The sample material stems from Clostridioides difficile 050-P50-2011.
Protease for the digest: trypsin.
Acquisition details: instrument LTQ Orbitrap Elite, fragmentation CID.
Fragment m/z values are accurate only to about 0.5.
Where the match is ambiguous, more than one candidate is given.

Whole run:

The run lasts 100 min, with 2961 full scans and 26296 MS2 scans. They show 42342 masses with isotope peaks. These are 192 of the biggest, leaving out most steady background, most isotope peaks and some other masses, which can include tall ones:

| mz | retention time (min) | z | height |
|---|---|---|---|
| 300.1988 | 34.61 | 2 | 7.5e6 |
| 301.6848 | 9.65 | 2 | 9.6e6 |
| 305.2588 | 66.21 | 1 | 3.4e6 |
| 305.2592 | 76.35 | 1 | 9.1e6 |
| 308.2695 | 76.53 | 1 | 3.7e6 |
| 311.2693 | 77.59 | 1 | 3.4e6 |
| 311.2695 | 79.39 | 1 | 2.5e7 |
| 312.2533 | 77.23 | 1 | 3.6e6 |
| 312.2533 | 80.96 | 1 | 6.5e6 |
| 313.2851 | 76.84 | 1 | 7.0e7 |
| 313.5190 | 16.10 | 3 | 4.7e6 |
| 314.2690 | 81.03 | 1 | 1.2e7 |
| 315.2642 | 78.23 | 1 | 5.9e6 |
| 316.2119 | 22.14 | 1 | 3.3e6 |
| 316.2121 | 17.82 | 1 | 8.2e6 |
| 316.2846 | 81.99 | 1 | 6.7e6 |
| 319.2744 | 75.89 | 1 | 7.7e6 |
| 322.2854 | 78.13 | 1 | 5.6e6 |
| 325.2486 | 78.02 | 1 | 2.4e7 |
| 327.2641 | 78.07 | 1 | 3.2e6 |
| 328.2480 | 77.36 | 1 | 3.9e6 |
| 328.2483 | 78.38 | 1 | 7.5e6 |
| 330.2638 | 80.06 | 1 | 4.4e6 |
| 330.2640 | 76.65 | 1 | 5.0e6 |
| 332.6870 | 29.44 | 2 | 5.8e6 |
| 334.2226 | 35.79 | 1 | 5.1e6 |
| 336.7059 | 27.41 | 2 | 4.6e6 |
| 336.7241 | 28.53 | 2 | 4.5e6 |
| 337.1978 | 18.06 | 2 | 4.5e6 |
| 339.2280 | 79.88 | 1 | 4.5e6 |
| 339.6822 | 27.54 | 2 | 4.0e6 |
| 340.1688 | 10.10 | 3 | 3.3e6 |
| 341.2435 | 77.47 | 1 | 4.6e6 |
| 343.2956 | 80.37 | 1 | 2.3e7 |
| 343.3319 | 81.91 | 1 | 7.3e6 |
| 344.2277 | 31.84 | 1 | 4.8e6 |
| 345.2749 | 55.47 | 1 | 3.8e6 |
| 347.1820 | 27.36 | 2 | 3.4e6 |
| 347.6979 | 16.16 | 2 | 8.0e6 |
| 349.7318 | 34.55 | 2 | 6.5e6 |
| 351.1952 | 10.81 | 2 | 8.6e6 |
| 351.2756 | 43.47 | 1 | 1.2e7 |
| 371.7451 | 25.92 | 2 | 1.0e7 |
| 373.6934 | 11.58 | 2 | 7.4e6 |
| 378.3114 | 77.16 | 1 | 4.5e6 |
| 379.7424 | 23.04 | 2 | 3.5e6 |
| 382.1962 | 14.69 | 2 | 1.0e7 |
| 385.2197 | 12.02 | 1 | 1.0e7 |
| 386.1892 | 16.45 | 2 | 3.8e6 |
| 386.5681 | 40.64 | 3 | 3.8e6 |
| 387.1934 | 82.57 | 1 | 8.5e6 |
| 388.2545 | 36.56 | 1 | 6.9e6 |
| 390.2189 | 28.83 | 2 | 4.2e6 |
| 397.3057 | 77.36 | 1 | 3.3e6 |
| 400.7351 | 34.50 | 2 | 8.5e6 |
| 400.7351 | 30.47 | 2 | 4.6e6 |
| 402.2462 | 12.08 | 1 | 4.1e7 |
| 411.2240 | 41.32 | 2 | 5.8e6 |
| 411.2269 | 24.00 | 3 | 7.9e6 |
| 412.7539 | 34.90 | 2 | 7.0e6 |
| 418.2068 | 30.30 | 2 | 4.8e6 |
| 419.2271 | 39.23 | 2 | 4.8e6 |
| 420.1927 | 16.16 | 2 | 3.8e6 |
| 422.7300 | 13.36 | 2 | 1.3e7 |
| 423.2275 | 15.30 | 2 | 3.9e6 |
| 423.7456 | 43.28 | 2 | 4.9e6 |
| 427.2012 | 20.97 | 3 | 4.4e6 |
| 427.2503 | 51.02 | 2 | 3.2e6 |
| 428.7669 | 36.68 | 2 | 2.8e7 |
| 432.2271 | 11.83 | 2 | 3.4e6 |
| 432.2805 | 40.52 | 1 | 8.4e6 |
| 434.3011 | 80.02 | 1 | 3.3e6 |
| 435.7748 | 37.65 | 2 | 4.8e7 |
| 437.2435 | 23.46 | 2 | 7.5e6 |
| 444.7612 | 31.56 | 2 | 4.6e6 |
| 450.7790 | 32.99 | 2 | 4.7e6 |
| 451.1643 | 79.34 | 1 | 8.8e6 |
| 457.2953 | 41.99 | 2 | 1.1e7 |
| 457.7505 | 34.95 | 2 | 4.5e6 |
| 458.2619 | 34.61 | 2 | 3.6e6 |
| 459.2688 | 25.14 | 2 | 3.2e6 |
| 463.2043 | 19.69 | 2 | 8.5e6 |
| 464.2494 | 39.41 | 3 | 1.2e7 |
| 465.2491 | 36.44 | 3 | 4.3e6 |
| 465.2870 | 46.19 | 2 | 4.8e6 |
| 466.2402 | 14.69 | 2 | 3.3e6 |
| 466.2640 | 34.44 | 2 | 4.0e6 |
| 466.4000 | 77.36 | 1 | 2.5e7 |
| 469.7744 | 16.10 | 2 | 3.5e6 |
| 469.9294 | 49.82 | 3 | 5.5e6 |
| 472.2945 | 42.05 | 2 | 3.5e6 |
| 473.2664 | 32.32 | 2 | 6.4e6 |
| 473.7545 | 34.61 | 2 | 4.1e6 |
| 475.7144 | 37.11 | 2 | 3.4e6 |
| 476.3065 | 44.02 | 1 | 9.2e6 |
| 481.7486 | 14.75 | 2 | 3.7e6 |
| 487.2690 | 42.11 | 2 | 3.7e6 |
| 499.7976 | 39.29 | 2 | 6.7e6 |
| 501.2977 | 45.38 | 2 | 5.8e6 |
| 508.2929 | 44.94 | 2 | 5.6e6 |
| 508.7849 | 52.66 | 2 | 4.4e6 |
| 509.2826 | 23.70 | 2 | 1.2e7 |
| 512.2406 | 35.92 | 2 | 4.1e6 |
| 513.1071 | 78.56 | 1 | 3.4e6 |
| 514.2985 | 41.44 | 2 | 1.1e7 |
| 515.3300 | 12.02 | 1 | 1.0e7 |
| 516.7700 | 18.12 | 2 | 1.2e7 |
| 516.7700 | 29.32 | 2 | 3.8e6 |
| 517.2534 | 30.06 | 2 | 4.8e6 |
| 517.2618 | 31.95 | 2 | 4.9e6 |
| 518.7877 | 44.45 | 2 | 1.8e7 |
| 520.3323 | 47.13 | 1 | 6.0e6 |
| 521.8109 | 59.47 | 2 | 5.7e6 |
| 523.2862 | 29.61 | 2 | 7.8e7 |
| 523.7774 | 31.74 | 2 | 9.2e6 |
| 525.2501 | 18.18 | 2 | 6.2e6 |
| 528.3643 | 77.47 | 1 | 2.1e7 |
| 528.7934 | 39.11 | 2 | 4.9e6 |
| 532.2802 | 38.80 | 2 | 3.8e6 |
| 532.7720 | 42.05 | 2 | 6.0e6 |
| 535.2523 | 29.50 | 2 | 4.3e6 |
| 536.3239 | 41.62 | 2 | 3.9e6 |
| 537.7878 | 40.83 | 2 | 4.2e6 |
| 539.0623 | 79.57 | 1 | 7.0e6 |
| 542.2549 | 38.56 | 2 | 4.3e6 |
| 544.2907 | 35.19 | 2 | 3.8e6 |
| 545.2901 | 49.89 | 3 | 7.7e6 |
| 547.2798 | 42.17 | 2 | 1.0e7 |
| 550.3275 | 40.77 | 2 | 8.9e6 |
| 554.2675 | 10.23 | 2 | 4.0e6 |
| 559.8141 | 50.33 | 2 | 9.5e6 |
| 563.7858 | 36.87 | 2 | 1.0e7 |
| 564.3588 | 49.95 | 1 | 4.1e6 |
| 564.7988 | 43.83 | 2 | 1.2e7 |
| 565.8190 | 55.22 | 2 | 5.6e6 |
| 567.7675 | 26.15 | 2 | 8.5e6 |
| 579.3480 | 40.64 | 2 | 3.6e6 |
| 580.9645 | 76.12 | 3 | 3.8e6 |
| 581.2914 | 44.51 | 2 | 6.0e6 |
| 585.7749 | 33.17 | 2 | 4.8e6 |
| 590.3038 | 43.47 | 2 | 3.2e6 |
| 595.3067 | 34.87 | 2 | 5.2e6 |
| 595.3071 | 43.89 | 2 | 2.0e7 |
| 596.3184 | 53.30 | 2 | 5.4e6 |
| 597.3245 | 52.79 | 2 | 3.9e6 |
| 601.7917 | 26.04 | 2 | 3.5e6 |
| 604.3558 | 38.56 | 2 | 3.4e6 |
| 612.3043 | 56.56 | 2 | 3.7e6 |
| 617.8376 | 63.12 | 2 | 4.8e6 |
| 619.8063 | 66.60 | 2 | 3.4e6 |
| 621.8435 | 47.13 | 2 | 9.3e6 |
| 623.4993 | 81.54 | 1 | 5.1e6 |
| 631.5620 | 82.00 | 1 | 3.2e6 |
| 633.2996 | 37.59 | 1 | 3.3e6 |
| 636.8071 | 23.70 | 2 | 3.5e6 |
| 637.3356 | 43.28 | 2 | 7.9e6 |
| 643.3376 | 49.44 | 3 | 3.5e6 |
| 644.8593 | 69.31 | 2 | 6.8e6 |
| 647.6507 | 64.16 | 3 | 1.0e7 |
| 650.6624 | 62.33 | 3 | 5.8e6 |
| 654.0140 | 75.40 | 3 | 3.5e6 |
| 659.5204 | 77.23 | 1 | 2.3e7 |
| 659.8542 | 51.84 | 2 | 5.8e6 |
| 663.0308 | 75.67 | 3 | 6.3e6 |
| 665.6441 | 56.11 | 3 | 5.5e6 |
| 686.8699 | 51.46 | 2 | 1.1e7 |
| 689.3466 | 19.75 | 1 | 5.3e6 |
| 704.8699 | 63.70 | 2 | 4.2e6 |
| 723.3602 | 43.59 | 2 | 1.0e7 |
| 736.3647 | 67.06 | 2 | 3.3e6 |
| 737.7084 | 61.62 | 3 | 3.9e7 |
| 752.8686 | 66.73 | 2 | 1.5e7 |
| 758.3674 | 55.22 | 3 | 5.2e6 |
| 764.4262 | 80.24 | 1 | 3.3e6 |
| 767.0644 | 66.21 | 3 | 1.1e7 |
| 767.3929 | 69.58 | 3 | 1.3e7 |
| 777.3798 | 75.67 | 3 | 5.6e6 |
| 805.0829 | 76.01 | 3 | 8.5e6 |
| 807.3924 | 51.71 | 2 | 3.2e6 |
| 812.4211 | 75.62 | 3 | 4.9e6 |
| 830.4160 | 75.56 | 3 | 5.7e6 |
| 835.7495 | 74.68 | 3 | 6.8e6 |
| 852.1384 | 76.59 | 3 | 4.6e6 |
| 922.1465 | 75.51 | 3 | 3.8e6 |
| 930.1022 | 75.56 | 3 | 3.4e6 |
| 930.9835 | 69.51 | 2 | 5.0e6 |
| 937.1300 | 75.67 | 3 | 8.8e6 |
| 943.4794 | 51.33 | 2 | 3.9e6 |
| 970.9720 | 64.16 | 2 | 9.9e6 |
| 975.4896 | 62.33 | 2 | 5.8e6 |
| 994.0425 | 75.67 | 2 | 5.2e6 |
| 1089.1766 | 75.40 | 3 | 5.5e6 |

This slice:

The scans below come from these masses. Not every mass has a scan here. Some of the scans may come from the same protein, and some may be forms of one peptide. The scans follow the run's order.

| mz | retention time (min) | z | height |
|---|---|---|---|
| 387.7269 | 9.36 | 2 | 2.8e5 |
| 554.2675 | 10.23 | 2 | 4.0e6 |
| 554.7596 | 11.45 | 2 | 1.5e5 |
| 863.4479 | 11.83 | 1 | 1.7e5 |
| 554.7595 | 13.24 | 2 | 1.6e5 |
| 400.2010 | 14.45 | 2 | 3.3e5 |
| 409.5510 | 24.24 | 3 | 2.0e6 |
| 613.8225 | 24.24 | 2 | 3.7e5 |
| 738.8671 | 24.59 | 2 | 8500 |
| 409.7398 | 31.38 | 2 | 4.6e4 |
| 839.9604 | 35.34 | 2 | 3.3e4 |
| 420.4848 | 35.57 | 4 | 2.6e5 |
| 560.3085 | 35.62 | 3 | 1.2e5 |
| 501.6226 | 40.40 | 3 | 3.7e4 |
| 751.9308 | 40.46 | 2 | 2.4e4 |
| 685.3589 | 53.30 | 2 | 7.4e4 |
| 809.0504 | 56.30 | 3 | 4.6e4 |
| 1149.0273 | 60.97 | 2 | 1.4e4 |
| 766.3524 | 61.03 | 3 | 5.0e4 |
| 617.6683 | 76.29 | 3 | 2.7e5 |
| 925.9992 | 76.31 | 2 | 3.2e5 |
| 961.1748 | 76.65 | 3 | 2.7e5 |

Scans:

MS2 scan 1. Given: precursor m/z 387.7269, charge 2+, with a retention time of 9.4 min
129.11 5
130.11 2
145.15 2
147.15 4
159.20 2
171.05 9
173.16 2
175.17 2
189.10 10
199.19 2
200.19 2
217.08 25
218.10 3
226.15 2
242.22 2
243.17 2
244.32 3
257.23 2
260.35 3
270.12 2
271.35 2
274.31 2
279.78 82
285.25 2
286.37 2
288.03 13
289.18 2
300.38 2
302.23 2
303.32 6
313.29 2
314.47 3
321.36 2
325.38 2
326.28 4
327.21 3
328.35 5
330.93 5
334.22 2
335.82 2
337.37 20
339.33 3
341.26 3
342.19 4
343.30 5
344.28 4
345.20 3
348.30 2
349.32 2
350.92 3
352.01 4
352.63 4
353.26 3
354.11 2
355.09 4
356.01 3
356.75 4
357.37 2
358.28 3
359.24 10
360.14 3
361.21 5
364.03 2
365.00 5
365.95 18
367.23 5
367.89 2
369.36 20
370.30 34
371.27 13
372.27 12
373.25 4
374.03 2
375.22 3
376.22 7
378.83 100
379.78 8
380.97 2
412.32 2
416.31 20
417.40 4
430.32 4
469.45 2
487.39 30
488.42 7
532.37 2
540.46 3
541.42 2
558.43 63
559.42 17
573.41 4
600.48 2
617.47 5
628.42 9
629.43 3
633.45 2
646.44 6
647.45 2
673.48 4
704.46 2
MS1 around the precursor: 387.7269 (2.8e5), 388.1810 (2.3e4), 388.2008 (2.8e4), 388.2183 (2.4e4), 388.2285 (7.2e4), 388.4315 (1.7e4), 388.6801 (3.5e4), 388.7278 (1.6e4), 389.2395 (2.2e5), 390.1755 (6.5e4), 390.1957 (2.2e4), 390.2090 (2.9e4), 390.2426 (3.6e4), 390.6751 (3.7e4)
Proposed peptides:
1. TDAALRK - 99%
Source protein: ABC transporter ATP-binding protein (BN1095_330176, A0A069AME6)
Marked peaks:
129.11 y1-H2O
147.15 y1
189.10 a2
217.08 b2
270.12 b3-H2O
279.78 y5²⁺
288.03 b3
303.32 y2
337.37 y6²⁺
341.26 b4-H2O
359.24 b4
360.14 b4 M+1
378.83 prec-H2O²⁺
416.31 y3
417.40 y3 M+1
487.39 y4
488.42 y4 M+1
558.43 y5
559.42 y5 M+1
628.42 b6
629.43 b6 M+1
673.48 y6

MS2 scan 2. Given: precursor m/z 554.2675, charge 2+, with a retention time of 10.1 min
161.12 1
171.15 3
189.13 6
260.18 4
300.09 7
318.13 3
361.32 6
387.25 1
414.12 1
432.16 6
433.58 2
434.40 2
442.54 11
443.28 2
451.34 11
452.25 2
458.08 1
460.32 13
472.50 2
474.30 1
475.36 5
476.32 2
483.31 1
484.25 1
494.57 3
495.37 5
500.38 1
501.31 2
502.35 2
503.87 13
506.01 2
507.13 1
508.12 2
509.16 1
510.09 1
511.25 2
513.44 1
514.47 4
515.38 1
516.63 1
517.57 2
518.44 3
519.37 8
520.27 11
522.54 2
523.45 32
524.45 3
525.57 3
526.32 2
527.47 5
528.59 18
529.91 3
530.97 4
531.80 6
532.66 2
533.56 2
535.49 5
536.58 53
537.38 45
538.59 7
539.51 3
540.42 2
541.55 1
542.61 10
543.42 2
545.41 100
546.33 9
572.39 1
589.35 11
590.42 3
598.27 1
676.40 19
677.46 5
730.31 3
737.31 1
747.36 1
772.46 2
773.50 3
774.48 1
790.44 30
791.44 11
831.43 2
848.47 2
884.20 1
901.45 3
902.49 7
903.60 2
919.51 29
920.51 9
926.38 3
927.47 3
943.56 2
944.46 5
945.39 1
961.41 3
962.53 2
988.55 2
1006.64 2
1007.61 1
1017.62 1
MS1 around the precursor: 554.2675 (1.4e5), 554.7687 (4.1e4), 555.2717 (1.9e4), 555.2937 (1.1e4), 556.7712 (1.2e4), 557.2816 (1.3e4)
Proposed peptides:
1. TSENSNNTIK - 99%
Source protein: ABC-type transport system, iron-family extracellular substrate-binding protein (CD630_16500, Q186K4)
Marked peaks:
171.15 b2-H2O
189.13 b2
260.18 y2
300.09 b3-H2O
318.13 b3
361.32 y3
432.16 b4
451.34 y8-H2O²⁺
460.32 y8²⁺
475.36 y4
476.32 y4 M+1
501.31 b5-H2O
503.87 y9²⁺
519.37 b5
545.41 prec-H2O²⁺
589.35 y5
590.42 y5 M+1
676.40 y6
677.46 y6 M+1
730.31 b7-NH3
773.50 y7-NH3
774.48 y7-NH3 M+1
790.44 y7
791.44 y7 M+1
901.45 y8-H2O
902.49 y8-NH3
903.60 y8-NH3 M+1
919.51 y8
920.51 y8 M+1
944.46 b9-NH3
945.39 b9-NH3 M+1
961.41 b9
962.53 b9 M+1

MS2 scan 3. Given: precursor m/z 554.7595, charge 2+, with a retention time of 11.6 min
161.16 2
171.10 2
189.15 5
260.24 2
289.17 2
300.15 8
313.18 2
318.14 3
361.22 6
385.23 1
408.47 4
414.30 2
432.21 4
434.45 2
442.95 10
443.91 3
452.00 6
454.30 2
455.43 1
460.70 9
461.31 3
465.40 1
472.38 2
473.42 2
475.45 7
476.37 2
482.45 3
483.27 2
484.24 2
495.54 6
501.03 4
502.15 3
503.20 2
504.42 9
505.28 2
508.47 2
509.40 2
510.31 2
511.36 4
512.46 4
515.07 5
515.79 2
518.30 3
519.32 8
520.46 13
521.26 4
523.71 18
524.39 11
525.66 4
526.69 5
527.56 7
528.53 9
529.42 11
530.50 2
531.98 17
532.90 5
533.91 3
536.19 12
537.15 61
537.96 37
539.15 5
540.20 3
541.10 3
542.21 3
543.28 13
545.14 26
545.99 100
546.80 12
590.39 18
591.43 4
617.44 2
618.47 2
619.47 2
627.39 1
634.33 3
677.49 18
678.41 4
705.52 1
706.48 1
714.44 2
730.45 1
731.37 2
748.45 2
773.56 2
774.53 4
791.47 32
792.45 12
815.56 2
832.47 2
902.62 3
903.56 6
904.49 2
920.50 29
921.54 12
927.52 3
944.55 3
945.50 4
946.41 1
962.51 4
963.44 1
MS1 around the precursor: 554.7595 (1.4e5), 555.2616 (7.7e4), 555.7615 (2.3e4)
Compared with scan 2, the neutral mass is about 0.98 Da heavier. Recurring here: that scan's b2, b3, b4, b5, y2, y3, y4 and y8²⁺.
Proposed peptides:
1. TSENSN(deam)NTIK - 80%
2. TSENSNN(deam)TIK - 20%
Source protein: ABC-type transport system, iron-family extracellular substrate-binding protein (CD630_16500, Q186K4)
Marked peaks, assuming the first:
171.10 b2-H2O
189.15 b2
260.24 y2
300.15 b3-H2O
318.14 b3
361.22 y3
414.30 b4-H2O
432.21 b4
460.70 y8²⁺
475.45 y4
476.37 y4 M+1
504.42 y9²⁺
519.32 b5
545.99 prec-H2O²⁺
590.39 y5
591.43 y5 M+1
634.33 b6
677.49 y6
678.41 y6 M+1
731.37 b7-NH3
748.45 b7
791.47 y7
792.45 y7 M+1
920.50 y8
921.54 y8 M+1
944.55 b9-H2O
945.50 b9-NH3
946.41 b9-NH3 M+1
962.51 b9
963.44 b9 M+1

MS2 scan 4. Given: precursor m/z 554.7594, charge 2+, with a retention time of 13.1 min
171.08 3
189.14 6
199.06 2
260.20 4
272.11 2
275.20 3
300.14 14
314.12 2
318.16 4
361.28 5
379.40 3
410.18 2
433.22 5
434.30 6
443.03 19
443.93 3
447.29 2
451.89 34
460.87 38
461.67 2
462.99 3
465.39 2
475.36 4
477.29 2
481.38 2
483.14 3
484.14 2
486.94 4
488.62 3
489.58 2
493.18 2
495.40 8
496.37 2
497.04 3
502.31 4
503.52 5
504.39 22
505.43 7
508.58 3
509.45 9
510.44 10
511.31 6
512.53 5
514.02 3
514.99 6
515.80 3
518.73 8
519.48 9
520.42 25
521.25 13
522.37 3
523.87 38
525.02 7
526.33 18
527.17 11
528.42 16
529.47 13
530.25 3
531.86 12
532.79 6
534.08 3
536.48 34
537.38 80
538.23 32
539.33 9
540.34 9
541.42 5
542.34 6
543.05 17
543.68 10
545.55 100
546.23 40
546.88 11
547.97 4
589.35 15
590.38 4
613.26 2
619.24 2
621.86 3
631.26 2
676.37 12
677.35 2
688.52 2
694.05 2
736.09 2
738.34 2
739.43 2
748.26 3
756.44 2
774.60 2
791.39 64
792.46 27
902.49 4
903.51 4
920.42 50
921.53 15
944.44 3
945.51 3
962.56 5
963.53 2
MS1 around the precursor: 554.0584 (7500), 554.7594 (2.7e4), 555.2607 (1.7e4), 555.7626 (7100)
Relative to scan 2, the neutral mass is about 0.98 Da heavier. Recurring here: scan 2's b2, b3, y2, y3, y4, y5 and y6.
Proposed peptides:
1. TSEN(deam)SNNTIK - 98%
Source protein: ABC-type transport system, iron-family extracellular substrate-binding protein (CD630_16500, Q186K4)
Marked peaks:
171.08 b2-H2O
189.14 b2
260.20 y2
300.14 b3-H2O
318.16 b3
361.28 y3
433.22 b4
451.89 y8-H2O²⁺
460.87 y8²⁺
475.36 y4
504.39 y9²⁺
545.55 prec-H2O²⁺
589.35 y5
590.38 y5 M+1
676.37 y6
677.35 y6 M+1
748.26 b7
791.39 y7
792.46 y7 M+1
902.49 y8-H2O
920.42 y8
921.53 y8 M+1
944.44 b9-H2O

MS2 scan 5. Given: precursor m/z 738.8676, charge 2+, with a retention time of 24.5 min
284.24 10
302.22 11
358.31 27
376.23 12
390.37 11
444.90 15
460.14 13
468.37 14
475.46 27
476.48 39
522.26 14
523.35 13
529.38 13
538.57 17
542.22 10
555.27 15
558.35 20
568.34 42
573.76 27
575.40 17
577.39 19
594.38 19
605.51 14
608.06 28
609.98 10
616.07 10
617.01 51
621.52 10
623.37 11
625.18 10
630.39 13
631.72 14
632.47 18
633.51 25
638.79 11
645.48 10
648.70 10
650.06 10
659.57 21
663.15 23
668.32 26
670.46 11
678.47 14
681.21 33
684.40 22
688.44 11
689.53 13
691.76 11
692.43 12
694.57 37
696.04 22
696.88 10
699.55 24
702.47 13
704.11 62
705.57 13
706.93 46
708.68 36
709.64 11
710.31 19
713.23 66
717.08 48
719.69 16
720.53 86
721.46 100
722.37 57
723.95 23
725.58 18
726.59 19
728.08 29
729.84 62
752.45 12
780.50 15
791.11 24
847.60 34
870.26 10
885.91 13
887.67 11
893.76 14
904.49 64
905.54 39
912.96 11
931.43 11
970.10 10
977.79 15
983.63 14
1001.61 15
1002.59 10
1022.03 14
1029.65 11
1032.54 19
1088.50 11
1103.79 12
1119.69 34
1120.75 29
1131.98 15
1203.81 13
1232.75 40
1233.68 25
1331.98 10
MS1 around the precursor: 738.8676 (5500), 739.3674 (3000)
Proposed peptides:
1. TE(me)ISQGGTNVSGGQK - 90%
Source protein: ABC transporter ATP-binding protein (BN1095_330176, A0A069AME6)
Marked peaks:
358.31 b3
476.48 y5
575.40 y6
617.01 y13²⁺
630.39 b6
670.46 b7-NH3
688.44 y14²⁺
689.53 y7
729.84 prec-H2O²⁺
847.60 y9
904.49 y10
905.54 y10 M+1
983.63 b10-H2O
1001.61 b10
1002.59 b10 M+1
1032.54 y11
1119.69 y12
1120.75 y12 M+1
1232.75 y13
1233.68 y13 M+1

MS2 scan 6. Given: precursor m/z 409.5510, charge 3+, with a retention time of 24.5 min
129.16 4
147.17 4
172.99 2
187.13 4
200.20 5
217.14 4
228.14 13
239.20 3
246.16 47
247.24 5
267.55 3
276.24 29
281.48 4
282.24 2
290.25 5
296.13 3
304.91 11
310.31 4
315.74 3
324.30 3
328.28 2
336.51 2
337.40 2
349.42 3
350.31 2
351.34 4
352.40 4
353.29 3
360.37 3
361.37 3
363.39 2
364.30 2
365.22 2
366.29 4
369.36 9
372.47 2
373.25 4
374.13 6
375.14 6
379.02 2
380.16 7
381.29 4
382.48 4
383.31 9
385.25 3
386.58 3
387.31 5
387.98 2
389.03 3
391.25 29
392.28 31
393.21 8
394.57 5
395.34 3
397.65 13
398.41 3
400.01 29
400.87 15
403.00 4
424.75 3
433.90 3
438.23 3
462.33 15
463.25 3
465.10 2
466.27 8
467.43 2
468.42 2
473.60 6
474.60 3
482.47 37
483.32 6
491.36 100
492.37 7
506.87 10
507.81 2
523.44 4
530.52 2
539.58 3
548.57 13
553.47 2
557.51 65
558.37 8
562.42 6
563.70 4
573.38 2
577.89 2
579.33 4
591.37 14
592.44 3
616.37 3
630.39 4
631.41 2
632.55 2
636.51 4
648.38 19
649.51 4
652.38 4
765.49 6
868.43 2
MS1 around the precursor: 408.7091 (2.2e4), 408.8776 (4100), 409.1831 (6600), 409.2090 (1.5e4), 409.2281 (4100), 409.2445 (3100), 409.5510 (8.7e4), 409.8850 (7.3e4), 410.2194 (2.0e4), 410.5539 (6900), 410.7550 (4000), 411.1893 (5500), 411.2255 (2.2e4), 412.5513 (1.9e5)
Proposed peptides:
1. ITHNLGETDVK - 99%
Source protein: ABC-type transport system, iron-family extracellular substrate-binding protein (CD630_16500, Q186K4)
Marked peaks:
147.17 y1
228.14 y2-H2O
246.16 y2
383.31 b7²⁺
462.33 y4
463.25 y4 M+1
466.27 b4
467.43 b4 M+1
482.47 b9-H2O²⁺
491.36 b9²⁺
506.87 y9²⁺
548.57 y10-H2O²⁺
557.51 y10²⁺
579.33 b5
591.37 y5
592.44 y5 M+1
648.38 y6
649.51 y6 M+1
765.49 b7

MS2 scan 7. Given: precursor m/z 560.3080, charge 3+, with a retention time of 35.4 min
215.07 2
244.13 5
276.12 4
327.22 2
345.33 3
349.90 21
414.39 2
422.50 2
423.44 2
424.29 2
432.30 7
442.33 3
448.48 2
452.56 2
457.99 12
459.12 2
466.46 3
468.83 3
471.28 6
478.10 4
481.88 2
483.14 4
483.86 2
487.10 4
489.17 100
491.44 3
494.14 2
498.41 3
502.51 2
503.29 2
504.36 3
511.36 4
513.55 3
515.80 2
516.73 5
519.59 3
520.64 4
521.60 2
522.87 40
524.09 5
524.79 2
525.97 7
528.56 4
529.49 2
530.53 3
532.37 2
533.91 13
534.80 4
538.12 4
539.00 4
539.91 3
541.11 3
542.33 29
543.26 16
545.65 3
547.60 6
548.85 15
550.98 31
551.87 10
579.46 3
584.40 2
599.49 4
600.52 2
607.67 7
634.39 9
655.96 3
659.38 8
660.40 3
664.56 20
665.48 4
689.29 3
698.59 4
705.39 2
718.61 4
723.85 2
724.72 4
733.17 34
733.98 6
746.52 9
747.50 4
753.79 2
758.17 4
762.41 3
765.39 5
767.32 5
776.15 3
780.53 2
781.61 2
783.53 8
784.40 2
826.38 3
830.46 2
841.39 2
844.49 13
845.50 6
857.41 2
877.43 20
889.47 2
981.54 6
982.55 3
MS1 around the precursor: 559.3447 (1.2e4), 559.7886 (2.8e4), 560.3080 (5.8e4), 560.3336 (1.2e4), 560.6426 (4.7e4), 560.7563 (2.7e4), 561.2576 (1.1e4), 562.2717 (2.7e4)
Relative to scan 6, the neutral mass is about 452.27 Da heavier. Shared peaks include scan 6's b5 and b7. Shifted by that mass, divided by the ion's charge: that scan's y1 to 599.49 (y5 here), y2 to 698.59 (y6 here), y9²⁺ to 733.17 (y13²⁺ here).
Proposed peptides:
1. ITHNLGETDVKLNPK - 99%
Source protein: ABC-type transport system, iron-family extracellular substrate-binding protein (CD630_16500, Q186K4)
Marked peaks:
215.07 b2
244.13 y2
349.90 y6²⁺
457.99 y8²⁺
471.28 y4
489.17 y13³⁺
550.98 y10²⁺
579.46 b5
599.49 y5
664.56 y12²⁺
698.59 y6
733.17 y13²⁺
765.39 b7
981.54 b9
982.55 b9 M+1

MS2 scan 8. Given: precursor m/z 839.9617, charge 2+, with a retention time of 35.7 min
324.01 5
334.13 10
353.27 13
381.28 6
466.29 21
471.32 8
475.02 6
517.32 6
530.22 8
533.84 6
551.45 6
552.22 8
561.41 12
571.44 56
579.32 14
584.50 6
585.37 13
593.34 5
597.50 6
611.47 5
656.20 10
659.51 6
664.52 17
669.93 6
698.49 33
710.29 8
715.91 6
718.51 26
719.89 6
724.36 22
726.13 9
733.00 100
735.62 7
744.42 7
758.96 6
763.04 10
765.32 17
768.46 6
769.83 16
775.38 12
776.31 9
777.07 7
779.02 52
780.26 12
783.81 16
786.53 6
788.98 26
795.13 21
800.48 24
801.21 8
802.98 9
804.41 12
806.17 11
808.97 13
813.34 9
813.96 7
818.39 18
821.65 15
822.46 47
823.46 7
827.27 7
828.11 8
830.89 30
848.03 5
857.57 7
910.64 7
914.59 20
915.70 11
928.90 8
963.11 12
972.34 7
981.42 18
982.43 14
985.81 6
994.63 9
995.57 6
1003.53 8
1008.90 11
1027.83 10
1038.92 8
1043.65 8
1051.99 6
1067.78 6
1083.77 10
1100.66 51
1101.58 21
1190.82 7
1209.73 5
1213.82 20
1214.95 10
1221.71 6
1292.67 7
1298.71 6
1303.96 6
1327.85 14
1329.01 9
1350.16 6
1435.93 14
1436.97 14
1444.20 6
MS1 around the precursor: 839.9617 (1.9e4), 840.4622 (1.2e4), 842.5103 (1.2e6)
Same neutral mass as scan 7, in a different charge state and at about the same time. Recurring here: scan 7's b5, b7, b9, y4, y6, y12²⁺ and y13²⁺.
Proposed peptides:
1. ITHNLGETDVKLNPK - 99%
Source protein: ABC-type transport system, iron-family extracellular substrate-binding protein (CD630_16500, Q186K4)
Marked peaks:
334.13 b3-H2O
466.29 b4
471.32 y4
551.45 a5
561.41 b5-H2O
579.32 b5
664.52 y12²⁺
698.49 y6
733.00 y13²⁺
765.32 b7
830.89 prec-H2O²⁺
914.59 y8
915.70 y8 M+1
981.42 b9
982.43 b9 M+1
1043.65 y9
1100.66 y10
1101.58 y10 M+1
1213.82 y11
1214.95 y11 M+1
1327.85 y12
1329.01 y12 M+1
1435.93 b13
1436.97 b13 M+1

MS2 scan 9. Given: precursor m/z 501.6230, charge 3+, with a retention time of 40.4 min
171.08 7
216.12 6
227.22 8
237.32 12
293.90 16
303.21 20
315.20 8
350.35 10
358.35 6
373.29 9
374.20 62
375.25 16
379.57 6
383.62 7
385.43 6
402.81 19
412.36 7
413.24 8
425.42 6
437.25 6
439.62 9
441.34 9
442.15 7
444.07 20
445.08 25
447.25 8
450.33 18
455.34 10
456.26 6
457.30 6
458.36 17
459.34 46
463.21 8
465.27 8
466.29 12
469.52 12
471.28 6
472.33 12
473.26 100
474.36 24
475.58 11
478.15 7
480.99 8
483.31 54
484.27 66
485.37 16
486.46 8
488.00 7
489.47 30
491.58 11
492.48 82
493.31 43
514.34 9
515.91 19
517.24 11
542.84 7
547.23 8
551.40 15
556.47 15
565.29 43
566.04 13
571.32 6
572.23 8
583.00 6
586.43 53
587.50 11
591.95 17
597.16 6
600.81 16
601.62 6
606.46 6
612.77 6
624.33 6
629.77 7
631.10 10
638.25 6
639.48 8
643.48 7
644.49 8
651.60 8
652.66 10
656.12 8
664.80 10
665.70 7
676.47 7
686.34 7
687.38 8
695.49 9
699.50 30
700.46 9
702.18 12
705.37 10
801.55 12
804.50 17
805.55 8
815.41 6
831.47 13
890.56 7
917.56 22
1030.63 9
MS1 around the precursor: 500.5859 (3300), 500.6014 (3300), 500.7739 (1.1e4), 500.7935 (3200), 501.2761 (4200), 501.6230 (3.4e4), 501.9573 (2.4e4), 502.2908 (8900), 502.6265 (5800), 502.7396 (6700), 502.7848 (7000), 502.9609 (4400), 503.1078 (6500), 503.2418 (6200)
Proposed peptides:
1. SKTAESTVLIVAQR - 99%
Source protein: ABC transporter ATP-binding protein (BN1095_330176, A0A069AME6)
Marked peaks:
216.12 b2
237.32 y4²⁺
293.90 y5²⁺ or b6-H2O²⁺
303.21 y2
350.35 y6²⁺
374.20 y3
375.25 y3 M+1
402.81 b8²⁺
450.33 y8²⁺ or b9-H2O²⁺
455.34 y4-H2O
459.34 b9²⁺
473.26 y4
474.36 y4 M+1
515.91 b10²⁺
517.24 b5
556.47 b11-H2O²⁺
565.29 b11²⁺
586.43 y5
587.50 y5 M+1
591.95 b12-H2O²⁺
600.81 b12²⁺
644.49 y12²⁺
687.38 b7-H2O
699.50 y6
700.46 y6 M+1
705.37 b7
804.50 b8
805.55 b8 M+1
917.56 b9
1030.63 b10

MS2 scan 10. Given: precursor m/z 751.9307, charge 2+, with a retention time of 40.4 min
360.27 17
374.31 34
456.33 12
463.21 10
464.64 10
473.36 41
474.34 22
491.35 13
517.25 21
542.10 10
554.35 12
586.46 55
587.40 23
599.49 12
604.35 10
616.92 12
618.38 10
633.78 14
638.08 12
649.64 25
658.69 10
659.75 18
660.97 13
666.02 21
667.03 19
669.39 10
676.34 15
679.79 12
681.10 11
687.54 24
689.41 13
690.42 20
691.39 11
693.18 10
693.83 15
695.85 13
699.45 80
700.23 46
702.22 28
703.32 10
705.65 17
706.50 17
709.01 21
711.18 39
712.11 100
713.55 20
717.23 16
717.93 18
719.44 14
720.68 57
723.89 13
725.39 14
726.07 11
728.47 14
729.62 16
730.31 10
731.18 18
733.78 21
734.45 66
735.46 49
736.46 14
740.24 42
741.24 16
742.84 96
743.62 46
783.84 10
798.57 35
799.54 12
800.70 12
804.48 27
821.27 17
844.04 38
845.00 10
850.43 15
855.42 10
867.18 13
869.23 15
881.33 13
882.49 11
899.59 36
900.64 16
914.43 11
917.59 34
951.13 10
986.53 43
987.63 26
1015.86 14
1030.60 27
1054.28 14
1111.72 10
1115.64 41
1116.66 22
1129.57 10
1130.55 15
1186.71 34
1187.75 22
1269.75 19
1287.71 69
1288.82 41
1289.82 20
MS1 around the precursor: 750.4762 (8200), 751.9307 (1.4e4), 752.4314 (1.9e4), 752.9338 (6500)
Same neutral mass as scan 9, at another charge and at about the same time. Recurring here: scan 9's b5, b8, b9, b10, y3, y4, y5 and y6.
Proposed peptides:
1. SKTAESTVLIVAQR - 99%
Source protein: ABC transporter ATP-binding protein (BN1095_330176, A0A069AME6)
Marked peaks:
360.27 a4
374.31 y3
456.33 y4-NH3
473.36 y4
517.25 b5
586.46 y5
587.40 y5 M+1
604.35 b6
699.45 y6
742.84 prec-H2O²⁺
798.57 y7
799.54 y7 M+1
804.48 b8
899.59 y8
900.64 y8 M+1
917.59 b9
986.53 y9
987.63 y9 M+1
1030.60 b10
1111.72 b11-H2O
1115.64 y10
1116.66 y10 M+1
1186.71 y11
1187.75 y11 M+1
1269.75 y12-H2O
1287.71 y12
1288.82 y12 M+1

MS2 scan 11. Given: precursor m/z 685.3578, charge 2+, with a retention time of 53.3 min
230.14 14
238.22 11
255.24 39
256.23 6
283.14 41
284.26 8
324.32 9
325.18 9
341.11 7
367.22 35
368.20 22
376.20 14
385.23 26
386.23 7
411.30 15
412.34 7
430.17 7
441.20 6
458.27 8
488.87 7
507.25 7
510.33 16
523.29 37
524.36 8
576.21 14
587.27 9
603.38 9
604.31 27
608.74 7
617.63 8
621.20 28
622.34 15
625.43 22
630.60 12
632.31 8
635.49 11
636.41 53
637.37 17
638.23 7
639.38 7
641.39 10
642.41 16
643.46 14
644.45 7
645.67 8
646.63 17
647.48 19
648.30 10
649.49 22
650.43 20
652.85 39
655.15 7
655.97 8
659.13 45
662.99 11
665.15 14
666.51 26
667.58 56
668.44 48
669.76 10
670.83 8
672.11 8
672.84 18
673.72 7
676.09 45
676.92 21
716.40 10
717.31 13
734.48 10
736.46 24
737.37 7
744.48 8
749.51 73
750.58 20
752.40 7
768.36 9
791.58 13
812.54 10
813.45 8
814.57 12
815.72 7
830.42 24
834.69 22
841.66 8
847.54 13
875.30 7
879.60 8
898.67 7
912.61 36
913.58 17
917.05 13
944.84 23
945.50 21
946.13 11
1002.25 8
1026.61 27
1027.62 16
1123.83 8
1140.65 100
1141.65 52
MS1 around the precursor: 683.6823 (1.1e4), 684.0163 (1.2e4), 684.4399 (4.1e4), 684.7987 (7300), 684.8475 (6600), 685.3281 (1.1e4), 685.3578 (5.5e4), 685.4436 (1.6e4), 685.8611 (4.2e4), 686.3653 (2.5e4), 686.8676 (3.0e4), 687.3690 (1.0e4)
Proposed peptides:
1. TQNNYILFTGAK - 99%
Source protein: ABC transporter ATP-binding protein (BN1095_330176, A0A069AME6)
Marked peaks:
230.14 b2
376.20 y4
430.17 a4
441.20 b4-NH3
458.27 b4
523.29 y5
524.36 y5 M+1
603.38 b5-H2O
604.31 b5-NH3
621.20 b5
636.41 y6
637.37 y6 M+1
676.09 prec-H2O²⁺
716.40 b6-H2O
717.31 b6-NH3
734.48 b6
749.51 y7
750.58 y7 M+1
830.42 b7-NH3
847.54 b7
912.61 y8
913.58 y8 M+1
1026.61 y9
1027.62 y9 M+1
1140.65 y10
1141.65 y10 M+1

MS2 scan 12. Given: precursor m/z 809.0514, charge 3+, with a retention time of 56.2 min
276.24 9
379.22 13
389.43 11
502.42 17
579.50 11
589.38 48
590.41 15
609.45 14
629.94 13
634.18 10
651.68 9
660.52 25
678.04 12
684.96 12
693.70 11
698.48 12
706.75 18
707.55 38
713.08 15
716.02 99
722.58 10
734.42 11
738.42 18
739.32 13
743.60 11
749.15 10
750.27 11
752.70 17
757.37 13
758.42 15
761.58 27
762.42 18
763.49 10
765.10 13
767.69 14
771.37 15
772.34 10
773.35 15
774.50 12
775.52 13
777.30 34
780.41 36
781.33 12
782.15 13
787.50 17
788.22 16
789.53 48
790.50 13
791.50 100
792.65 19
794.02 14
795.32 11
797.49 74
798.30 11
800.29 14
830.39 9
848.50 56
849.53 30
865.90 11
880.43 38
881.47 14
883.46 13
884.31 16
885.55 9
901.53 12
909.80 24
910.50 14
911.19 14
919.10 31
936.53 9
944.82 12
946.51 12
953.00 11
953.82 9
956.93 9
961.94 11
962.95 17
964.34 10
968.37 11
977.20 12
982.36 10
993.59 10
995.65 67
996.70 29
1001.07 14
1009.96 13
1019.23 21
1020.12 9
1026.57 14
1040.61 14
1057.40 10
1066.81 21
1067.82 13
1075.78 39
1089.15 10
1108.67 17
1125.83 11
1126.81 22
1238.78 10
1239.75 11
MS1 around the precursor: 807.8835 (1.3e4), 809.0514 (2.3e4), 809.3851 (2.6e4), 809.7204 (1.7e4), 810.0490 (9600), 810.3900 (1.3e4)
Proposed peptides:
1. KVM(ox)SFSNTEM(ox)NEFSTASLITR - 99%
Source protein: ABC transporter ATP-binding protein (BN1095_330176, A0A069AME6)
Marked peaks:
276.24 y2
389.43 y3
502.42 y4
589.38 y5
590.41 y5 M+1
609.45 b5
660.52 y6
693.70 y12²⁺
716.02 b12²⁺
761.58 y7
780.41 b13-H2O²⁺
789.53 b13²⁺
848.50 y8
849.53 y8 M+1
883.46 b15²⁺
919.10 b16²⁺
995.65 y9
996.70 y9 M+1
1019.23 b18²⁺
1040.61 b9
1075.78 b19²⁺
1238.78 y11

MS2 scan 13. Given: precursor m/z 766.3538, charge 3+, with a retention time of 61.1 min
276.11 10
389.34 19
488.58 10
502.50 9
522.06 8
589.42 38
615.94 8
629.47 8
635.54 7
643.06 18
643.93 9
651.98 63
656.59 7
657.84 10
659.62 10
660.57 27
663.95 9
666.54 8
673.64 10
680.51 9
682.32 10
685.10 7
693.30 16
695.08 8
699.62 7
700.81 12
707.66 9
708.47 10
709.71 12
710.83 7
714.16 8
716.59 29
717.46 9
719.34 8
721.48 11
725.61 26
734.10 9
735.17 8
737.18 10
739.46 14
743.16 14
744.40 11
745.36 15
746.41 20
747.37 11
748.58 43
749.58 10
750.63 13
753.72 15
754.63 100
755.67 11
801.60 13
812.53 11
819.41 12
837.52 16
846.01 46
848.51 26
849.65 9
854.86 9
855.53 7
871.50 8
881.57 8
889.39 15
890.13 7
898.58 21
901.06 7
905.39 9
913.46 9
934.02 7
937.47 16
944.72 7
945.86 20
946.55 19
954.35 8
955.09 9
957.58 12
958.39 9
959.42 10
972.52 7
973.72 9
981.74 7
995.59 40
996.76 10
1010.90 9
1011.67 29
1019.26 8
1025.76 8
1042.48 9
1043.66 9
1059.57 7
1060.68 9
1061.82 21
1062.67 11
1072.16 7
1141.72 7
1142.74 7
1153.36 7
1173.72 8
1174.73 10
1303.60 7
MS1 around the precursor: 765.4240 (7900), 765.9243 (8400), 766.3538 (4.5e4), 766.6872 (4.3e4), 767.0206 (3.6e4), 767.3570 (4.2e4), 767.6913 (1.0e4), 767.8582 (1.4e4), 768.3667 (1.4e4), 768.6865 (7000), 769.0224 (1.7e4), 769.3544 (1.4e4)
Compared with scan 12, this peptide measures about 128.09 Da lighter. Recurring here: scan 12's y2, y3, y4, y5, y6, y8, y9 and y12²⁺. Moved by the same mass, divided by the ion's charge: that scan's b12²⁺ to 651.98 (b11²⁺ here), b13²⁺ to 725.61 (b12²⁺ here), b15²⁺ to 819.41 (b14²⁺ here), b16²⁺ to 854.86 (b15²⁺ here), b18²⁺ to 955.09 (b17²⁺ here).
Proposed peptides:
1. VM(ox)SFSNTEM(ox)NEFSTASLITR - 99%
Source protein: ABC transporter ATP-binding protein (BN1095_330176, A0A069AME6)
Marked peaks:
276.11 y2
389.34 y3
502.50 y4
589.42 y5
651.98 b11²⁺
660.57 y6
682.32 b6
693.30 y12²⁺
725.61 b12²⁺
819.41 b14²⁺
846.01 b15-H2O²⁺
848.51 y8
849.65 y8 M+1
854.86 b15²⁺
898.58 b16²⁺
955.09 b17²⁺
995.59 y9
996.76 y9 M+1
1011.67 b18²⁺
1059.57 b9

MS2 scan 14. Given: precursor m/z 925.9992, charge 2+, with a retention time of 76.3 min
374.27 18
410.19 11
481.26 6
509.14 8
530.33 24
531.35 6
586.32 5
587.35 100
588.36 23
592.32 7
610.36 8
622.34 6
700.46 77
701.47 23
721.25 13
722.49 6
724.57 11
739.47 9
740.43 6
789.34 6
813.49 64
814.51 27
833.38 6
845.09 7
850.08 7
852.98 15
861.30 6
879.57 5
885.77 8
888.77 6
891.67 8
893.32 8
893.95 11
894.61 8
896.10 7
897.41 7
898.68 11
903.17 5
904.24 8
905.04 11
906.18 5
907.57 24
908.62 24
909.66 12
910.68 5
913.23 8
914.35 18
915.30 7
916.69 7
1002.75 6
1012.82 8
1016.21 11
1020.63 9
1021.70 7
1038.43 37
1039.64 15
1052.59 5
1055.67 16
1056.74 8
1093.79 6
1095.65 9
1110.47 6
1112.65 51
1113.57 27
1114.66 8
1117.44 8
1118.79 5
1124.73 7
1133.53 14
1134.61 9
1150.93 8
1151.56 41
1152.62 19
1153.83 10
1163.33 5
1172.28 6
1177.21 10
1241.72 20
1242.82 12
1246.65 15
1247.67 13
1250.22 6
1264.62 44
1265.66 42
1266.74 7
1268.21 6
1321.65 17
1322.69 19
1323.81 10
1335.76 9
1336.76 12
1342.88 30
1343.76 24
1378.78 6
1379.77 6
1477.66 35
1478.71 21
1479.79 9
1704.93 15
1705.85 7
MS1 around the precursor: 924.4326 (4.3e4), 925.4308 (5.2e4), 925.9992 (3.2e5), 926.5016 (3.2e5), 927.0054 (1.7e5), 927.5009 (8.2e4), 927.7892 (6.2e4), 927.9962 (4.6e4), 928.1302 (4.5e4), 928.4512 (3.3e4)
Proposed peptides:
1. FFDVTEGEILLGGVNIK - 99%
Source protein: ABC transporter ATP-binding protein (BN1095_330176, A0A069AME6)
Marked peaks:
374.27 y3
410.19 b3
481.26 a4
509.14 b4
530.33 y5
531.35 y5 M+1
587.35 y6
588.36 y6 M+1
592.32 b5-H2O
610.36 b5
700.46 y7
701.47 y7 M+1
721.25 b6-H2O
739.47 b6
740.43 b6 M+1
813.49 y8
814.51 y8 M+1
897.41 a8
908.62 y9-H2O
909.66 y9-H2O M+1
1038.43 b9
1055.67 y10
1056.74 y10 M+1
1095.65 y11-NH3
1112.65 y11
1113.57 y11 M+1
1133.53 b10-H2O
1134.61 b10-H2O M+1
1151.56 b10
1152.62 b10 M+1
1241.72 y12
1242.82 y12 M+1
1246.65 b11-H2O
1247.67 b11-H2O M+1
1264.62 b11
1265.66 b11 M+1
1321.65 b12
1342.88 y13
1343.76 y13 M+1
1378.78 b13
1379.77 b13 M+1
1477.66 b14
1478.71 b14 M+1
1704.93 b16
1705.85 b16 M+1

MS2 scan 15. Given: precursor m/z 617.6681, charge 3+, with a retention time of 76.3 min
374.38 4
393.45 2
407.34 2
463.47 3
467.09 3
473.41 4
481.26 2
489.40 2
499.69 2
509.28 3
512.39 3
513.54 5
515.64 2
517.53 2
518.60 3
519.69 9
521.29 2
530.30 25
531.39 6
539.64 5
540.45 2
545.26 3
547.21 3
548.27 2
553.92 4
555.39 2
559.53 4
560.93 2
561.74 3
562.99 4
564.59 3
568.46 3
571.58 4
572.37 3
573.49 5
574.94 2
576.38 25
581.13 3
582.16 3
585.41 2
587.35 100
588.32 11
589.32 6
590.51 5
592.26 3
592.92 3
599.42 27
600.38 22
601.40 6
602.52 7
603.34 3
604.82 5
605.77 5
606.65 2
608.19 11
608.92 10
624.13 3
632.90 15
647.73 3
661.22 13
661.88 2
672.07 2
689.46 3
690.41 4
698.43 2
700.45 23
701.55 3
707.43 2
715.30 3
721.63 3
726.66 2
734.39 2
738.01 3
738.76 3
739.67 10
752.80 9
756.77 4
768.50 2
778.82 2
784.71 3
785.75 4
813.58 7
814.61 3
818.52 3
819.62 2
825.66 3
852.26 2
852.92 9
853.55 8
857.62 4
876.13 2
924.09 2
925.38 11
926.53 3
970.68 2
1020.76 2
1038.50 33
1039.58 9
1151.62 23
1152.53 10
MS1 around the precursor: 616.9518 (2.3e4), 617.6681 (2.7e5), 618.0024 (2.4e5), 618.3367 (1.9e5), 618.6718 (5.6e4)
Same neutral mass as scan 14, in a different charge state and at about the same time. The peaks in common include scan 14's b4, b9, b10, y5, y6, y7 and y8.
Proposed peptides:
1. FFDVTEGEILLGGVNIK - 99%
Source protein: ABC transporter ATP-binding protein (BN1095_330176, A0A069AME6)
Marked peaks:
473.41 y4
509.28 b4
519.69 b9²⁺ or y10-H2O²⁺
530.30 y5
531.39 y5 M+1
576.38 b10²⁺
587.35 y6
588.32 y6 M+1
632.90 b11²⁺
661.22 b12²⁺
700.45 y7
701.55 y7 M+1
739.67 b14²⁺
813.58 y8
814.61 y8 M+1
852.92 b16²⁺ or y16²⁺
925.38 b8
1038.50 b9
1039.58 b9 M+1
1151.62 b10
1152.53 b10 M+1

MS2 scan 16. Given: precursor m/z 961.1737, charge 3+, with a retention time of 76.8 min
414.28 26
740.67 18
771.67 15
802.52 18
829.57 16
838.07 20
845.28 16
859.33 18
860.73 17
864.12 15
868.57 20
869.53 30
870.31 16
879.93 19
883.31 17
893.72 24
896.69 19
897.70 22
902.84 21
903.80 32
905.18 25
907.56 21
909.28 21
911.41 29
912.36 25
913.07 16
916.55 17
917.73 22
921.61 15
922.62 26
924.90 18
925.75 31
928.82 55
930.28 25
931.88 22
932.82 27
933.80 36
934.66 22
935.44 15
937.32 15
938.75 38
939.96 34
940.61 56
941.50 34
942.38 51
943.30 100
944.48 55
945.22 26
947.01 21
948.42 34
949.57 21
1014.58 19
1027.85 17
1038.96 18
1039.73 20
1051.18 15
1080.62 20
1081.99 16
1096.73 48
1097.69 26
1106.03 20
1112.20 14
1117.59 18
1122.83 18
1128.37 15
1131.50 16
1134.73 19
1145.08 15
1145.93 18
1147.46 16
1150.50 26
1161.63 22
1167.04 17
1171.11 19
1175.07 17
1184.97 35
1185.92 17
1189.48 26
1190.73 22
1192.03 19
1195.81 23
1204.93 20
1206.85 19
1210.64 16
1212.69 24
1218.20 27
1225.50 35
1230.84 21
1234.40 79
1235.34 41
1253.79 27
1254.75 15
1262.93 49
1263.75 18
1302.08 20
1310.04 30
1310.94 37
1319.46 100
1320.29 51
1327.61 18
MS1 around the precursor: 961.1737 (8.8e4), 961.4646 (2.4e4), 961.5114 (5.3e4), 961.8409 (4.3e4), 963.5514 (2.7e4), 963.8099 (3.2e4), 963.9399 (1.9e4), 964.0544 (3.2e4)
Proposed peptides:
1. KVVVFDYSALDTM(ox)DALGVAENLVGLPK picked at isotope +1 - 99%
Source protein: ABC-type transport system, iron-family extracellular substrate-binding protein (CD630_16500, Q186K4)
Marked peaks:
414.28 y4
740.67 y7
869.53 y8
879.93 y17²⁺
921.61 b17²⁺ or b8-NH3
922.62 y9-H2O
938.75 b8
940.61 y9
941.50 y9 M+1
1039.73 y10
1096.73 y11
1097.69 y11 M+1
1122.83 b10
1128.37 b21²⁺
1184.97 b22²⁺
1234.40 b23²⁺
1262.93 b24²⁺
1319.46 b25²⁺

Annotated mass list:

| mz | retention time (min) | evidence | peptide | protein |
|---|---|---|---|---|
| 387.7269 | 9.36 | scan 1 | TDAALRK | ABC transporter ATP-binding protein (A0A069AME6) |
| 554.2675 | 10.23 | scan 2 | TSENSNNTIK | ABC-type transport system, iron-family extracellular substrate-binding protein (Q186K4) |
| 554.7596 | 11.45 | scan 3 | TSENSN(deam)NTIK (site uncertain) | ABC-type transport system, iron-family extracellular substrate-binding protein (Q186K4) |
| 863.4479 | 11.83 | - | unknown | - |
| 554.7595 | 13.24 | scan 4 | TSEN(deam)SNNTIK | ABC-type transport system, iron-family extracellular substrate-binding protein (Q186K4) |
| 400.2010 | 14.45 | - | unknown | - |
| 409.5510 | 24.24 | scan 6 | ITHNLGETDVK | ABC-type transport system, iron-family extracellular substrate-binding protein (Q186K4) |
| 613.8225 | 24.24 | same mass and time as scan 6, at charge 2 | ITHNLGETDVK | ABC-type transport system, iron-family extracellular substrate-binding protein (Q186K4) |
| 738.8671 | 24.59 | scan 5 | TE(me)ISQGGTNVSGGQK | ABC transporter ATP-binding protein (A0A069AME6) |
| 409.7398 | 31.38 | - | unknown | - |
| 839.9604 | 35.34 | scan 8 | ITHNLGETDVKLNPK | ABC-type transport system, iron-family extracellular substrate-binding protein (Q186K4) |
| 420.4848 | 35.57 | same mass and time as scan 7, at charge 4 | ITHNLGETDVKLNPK | ABC-type transport system, iron-family extracellular substrate-binding protein (Q186K4) |
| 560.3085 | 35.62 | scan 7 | ITHNLGETDVKLNPK | ABC-type transport system, iron-family extracellular substrate-binding protein (Q186K4) |
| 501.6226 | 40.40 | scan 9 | SKTAESTVLIVAQR | ABC transporter ATP-binding protein (A0A069AME6) |
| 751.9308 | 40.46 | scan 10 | SKTAESTVLIVAQR | ABC transporter ATP-binding protein (A0A069AME6) |
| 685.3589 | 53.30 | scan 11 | TQNNYILFTGAK | ABC transporter ATP-binding protein (A0A069AME6) |
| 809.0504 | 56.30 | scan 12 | KVM(ox)SFSNTEM(ox)NEFSTASLITR | ABC transporter ATP-binding protein (A0A069AME6) |
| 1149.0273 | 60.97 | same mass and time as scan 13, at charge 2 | VM(ox)SFSNTEM(ox)NEFSTASLITR | ABC transporter ATP-binding protein (A0A069AME6) |
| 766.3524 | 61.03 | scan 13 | VM(ox)SFSNTEM(ox)NEFSTASLITR | ABC transporter ATP-binding protein (A0A069AME6) |
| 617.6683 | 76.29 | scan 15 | FFDVTEGEILLGGVNIK | ABC transporter ATP-binding protein (A0A069AME6) |
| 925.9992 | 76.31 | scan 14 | FFDVTEGEILLGGVNIK | ABC transporter ATP-binding protein (A0A069AME6) |
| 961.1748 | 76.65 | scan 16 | KVVVFDYSALDTM(ox)DALGVAENLVGLPK picked at isotope +1 | ABC-type transport system, iron-family extracellular substrate-binding protein (Q186K4) |

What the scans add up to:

- Scans 1, 5, 9, 10, 11, 12, 13, 14 and 15: 7 peptides of ABC transporter ATP-binding protein (BN1095_330176, A0A069AME6). These scans cover residues 215-226, 263-283, 553-569, 632-646, 675-681 and 685-698 of its 748 residues.
- Scans 2, 3, 4, 6, 7, 8 and 16: 4 peptides of ABC-type transport system, iron-family extracellular substrate-binding protein (CD630_16500, Q186K4). These scans cover residues 32-83 of its 321 residues.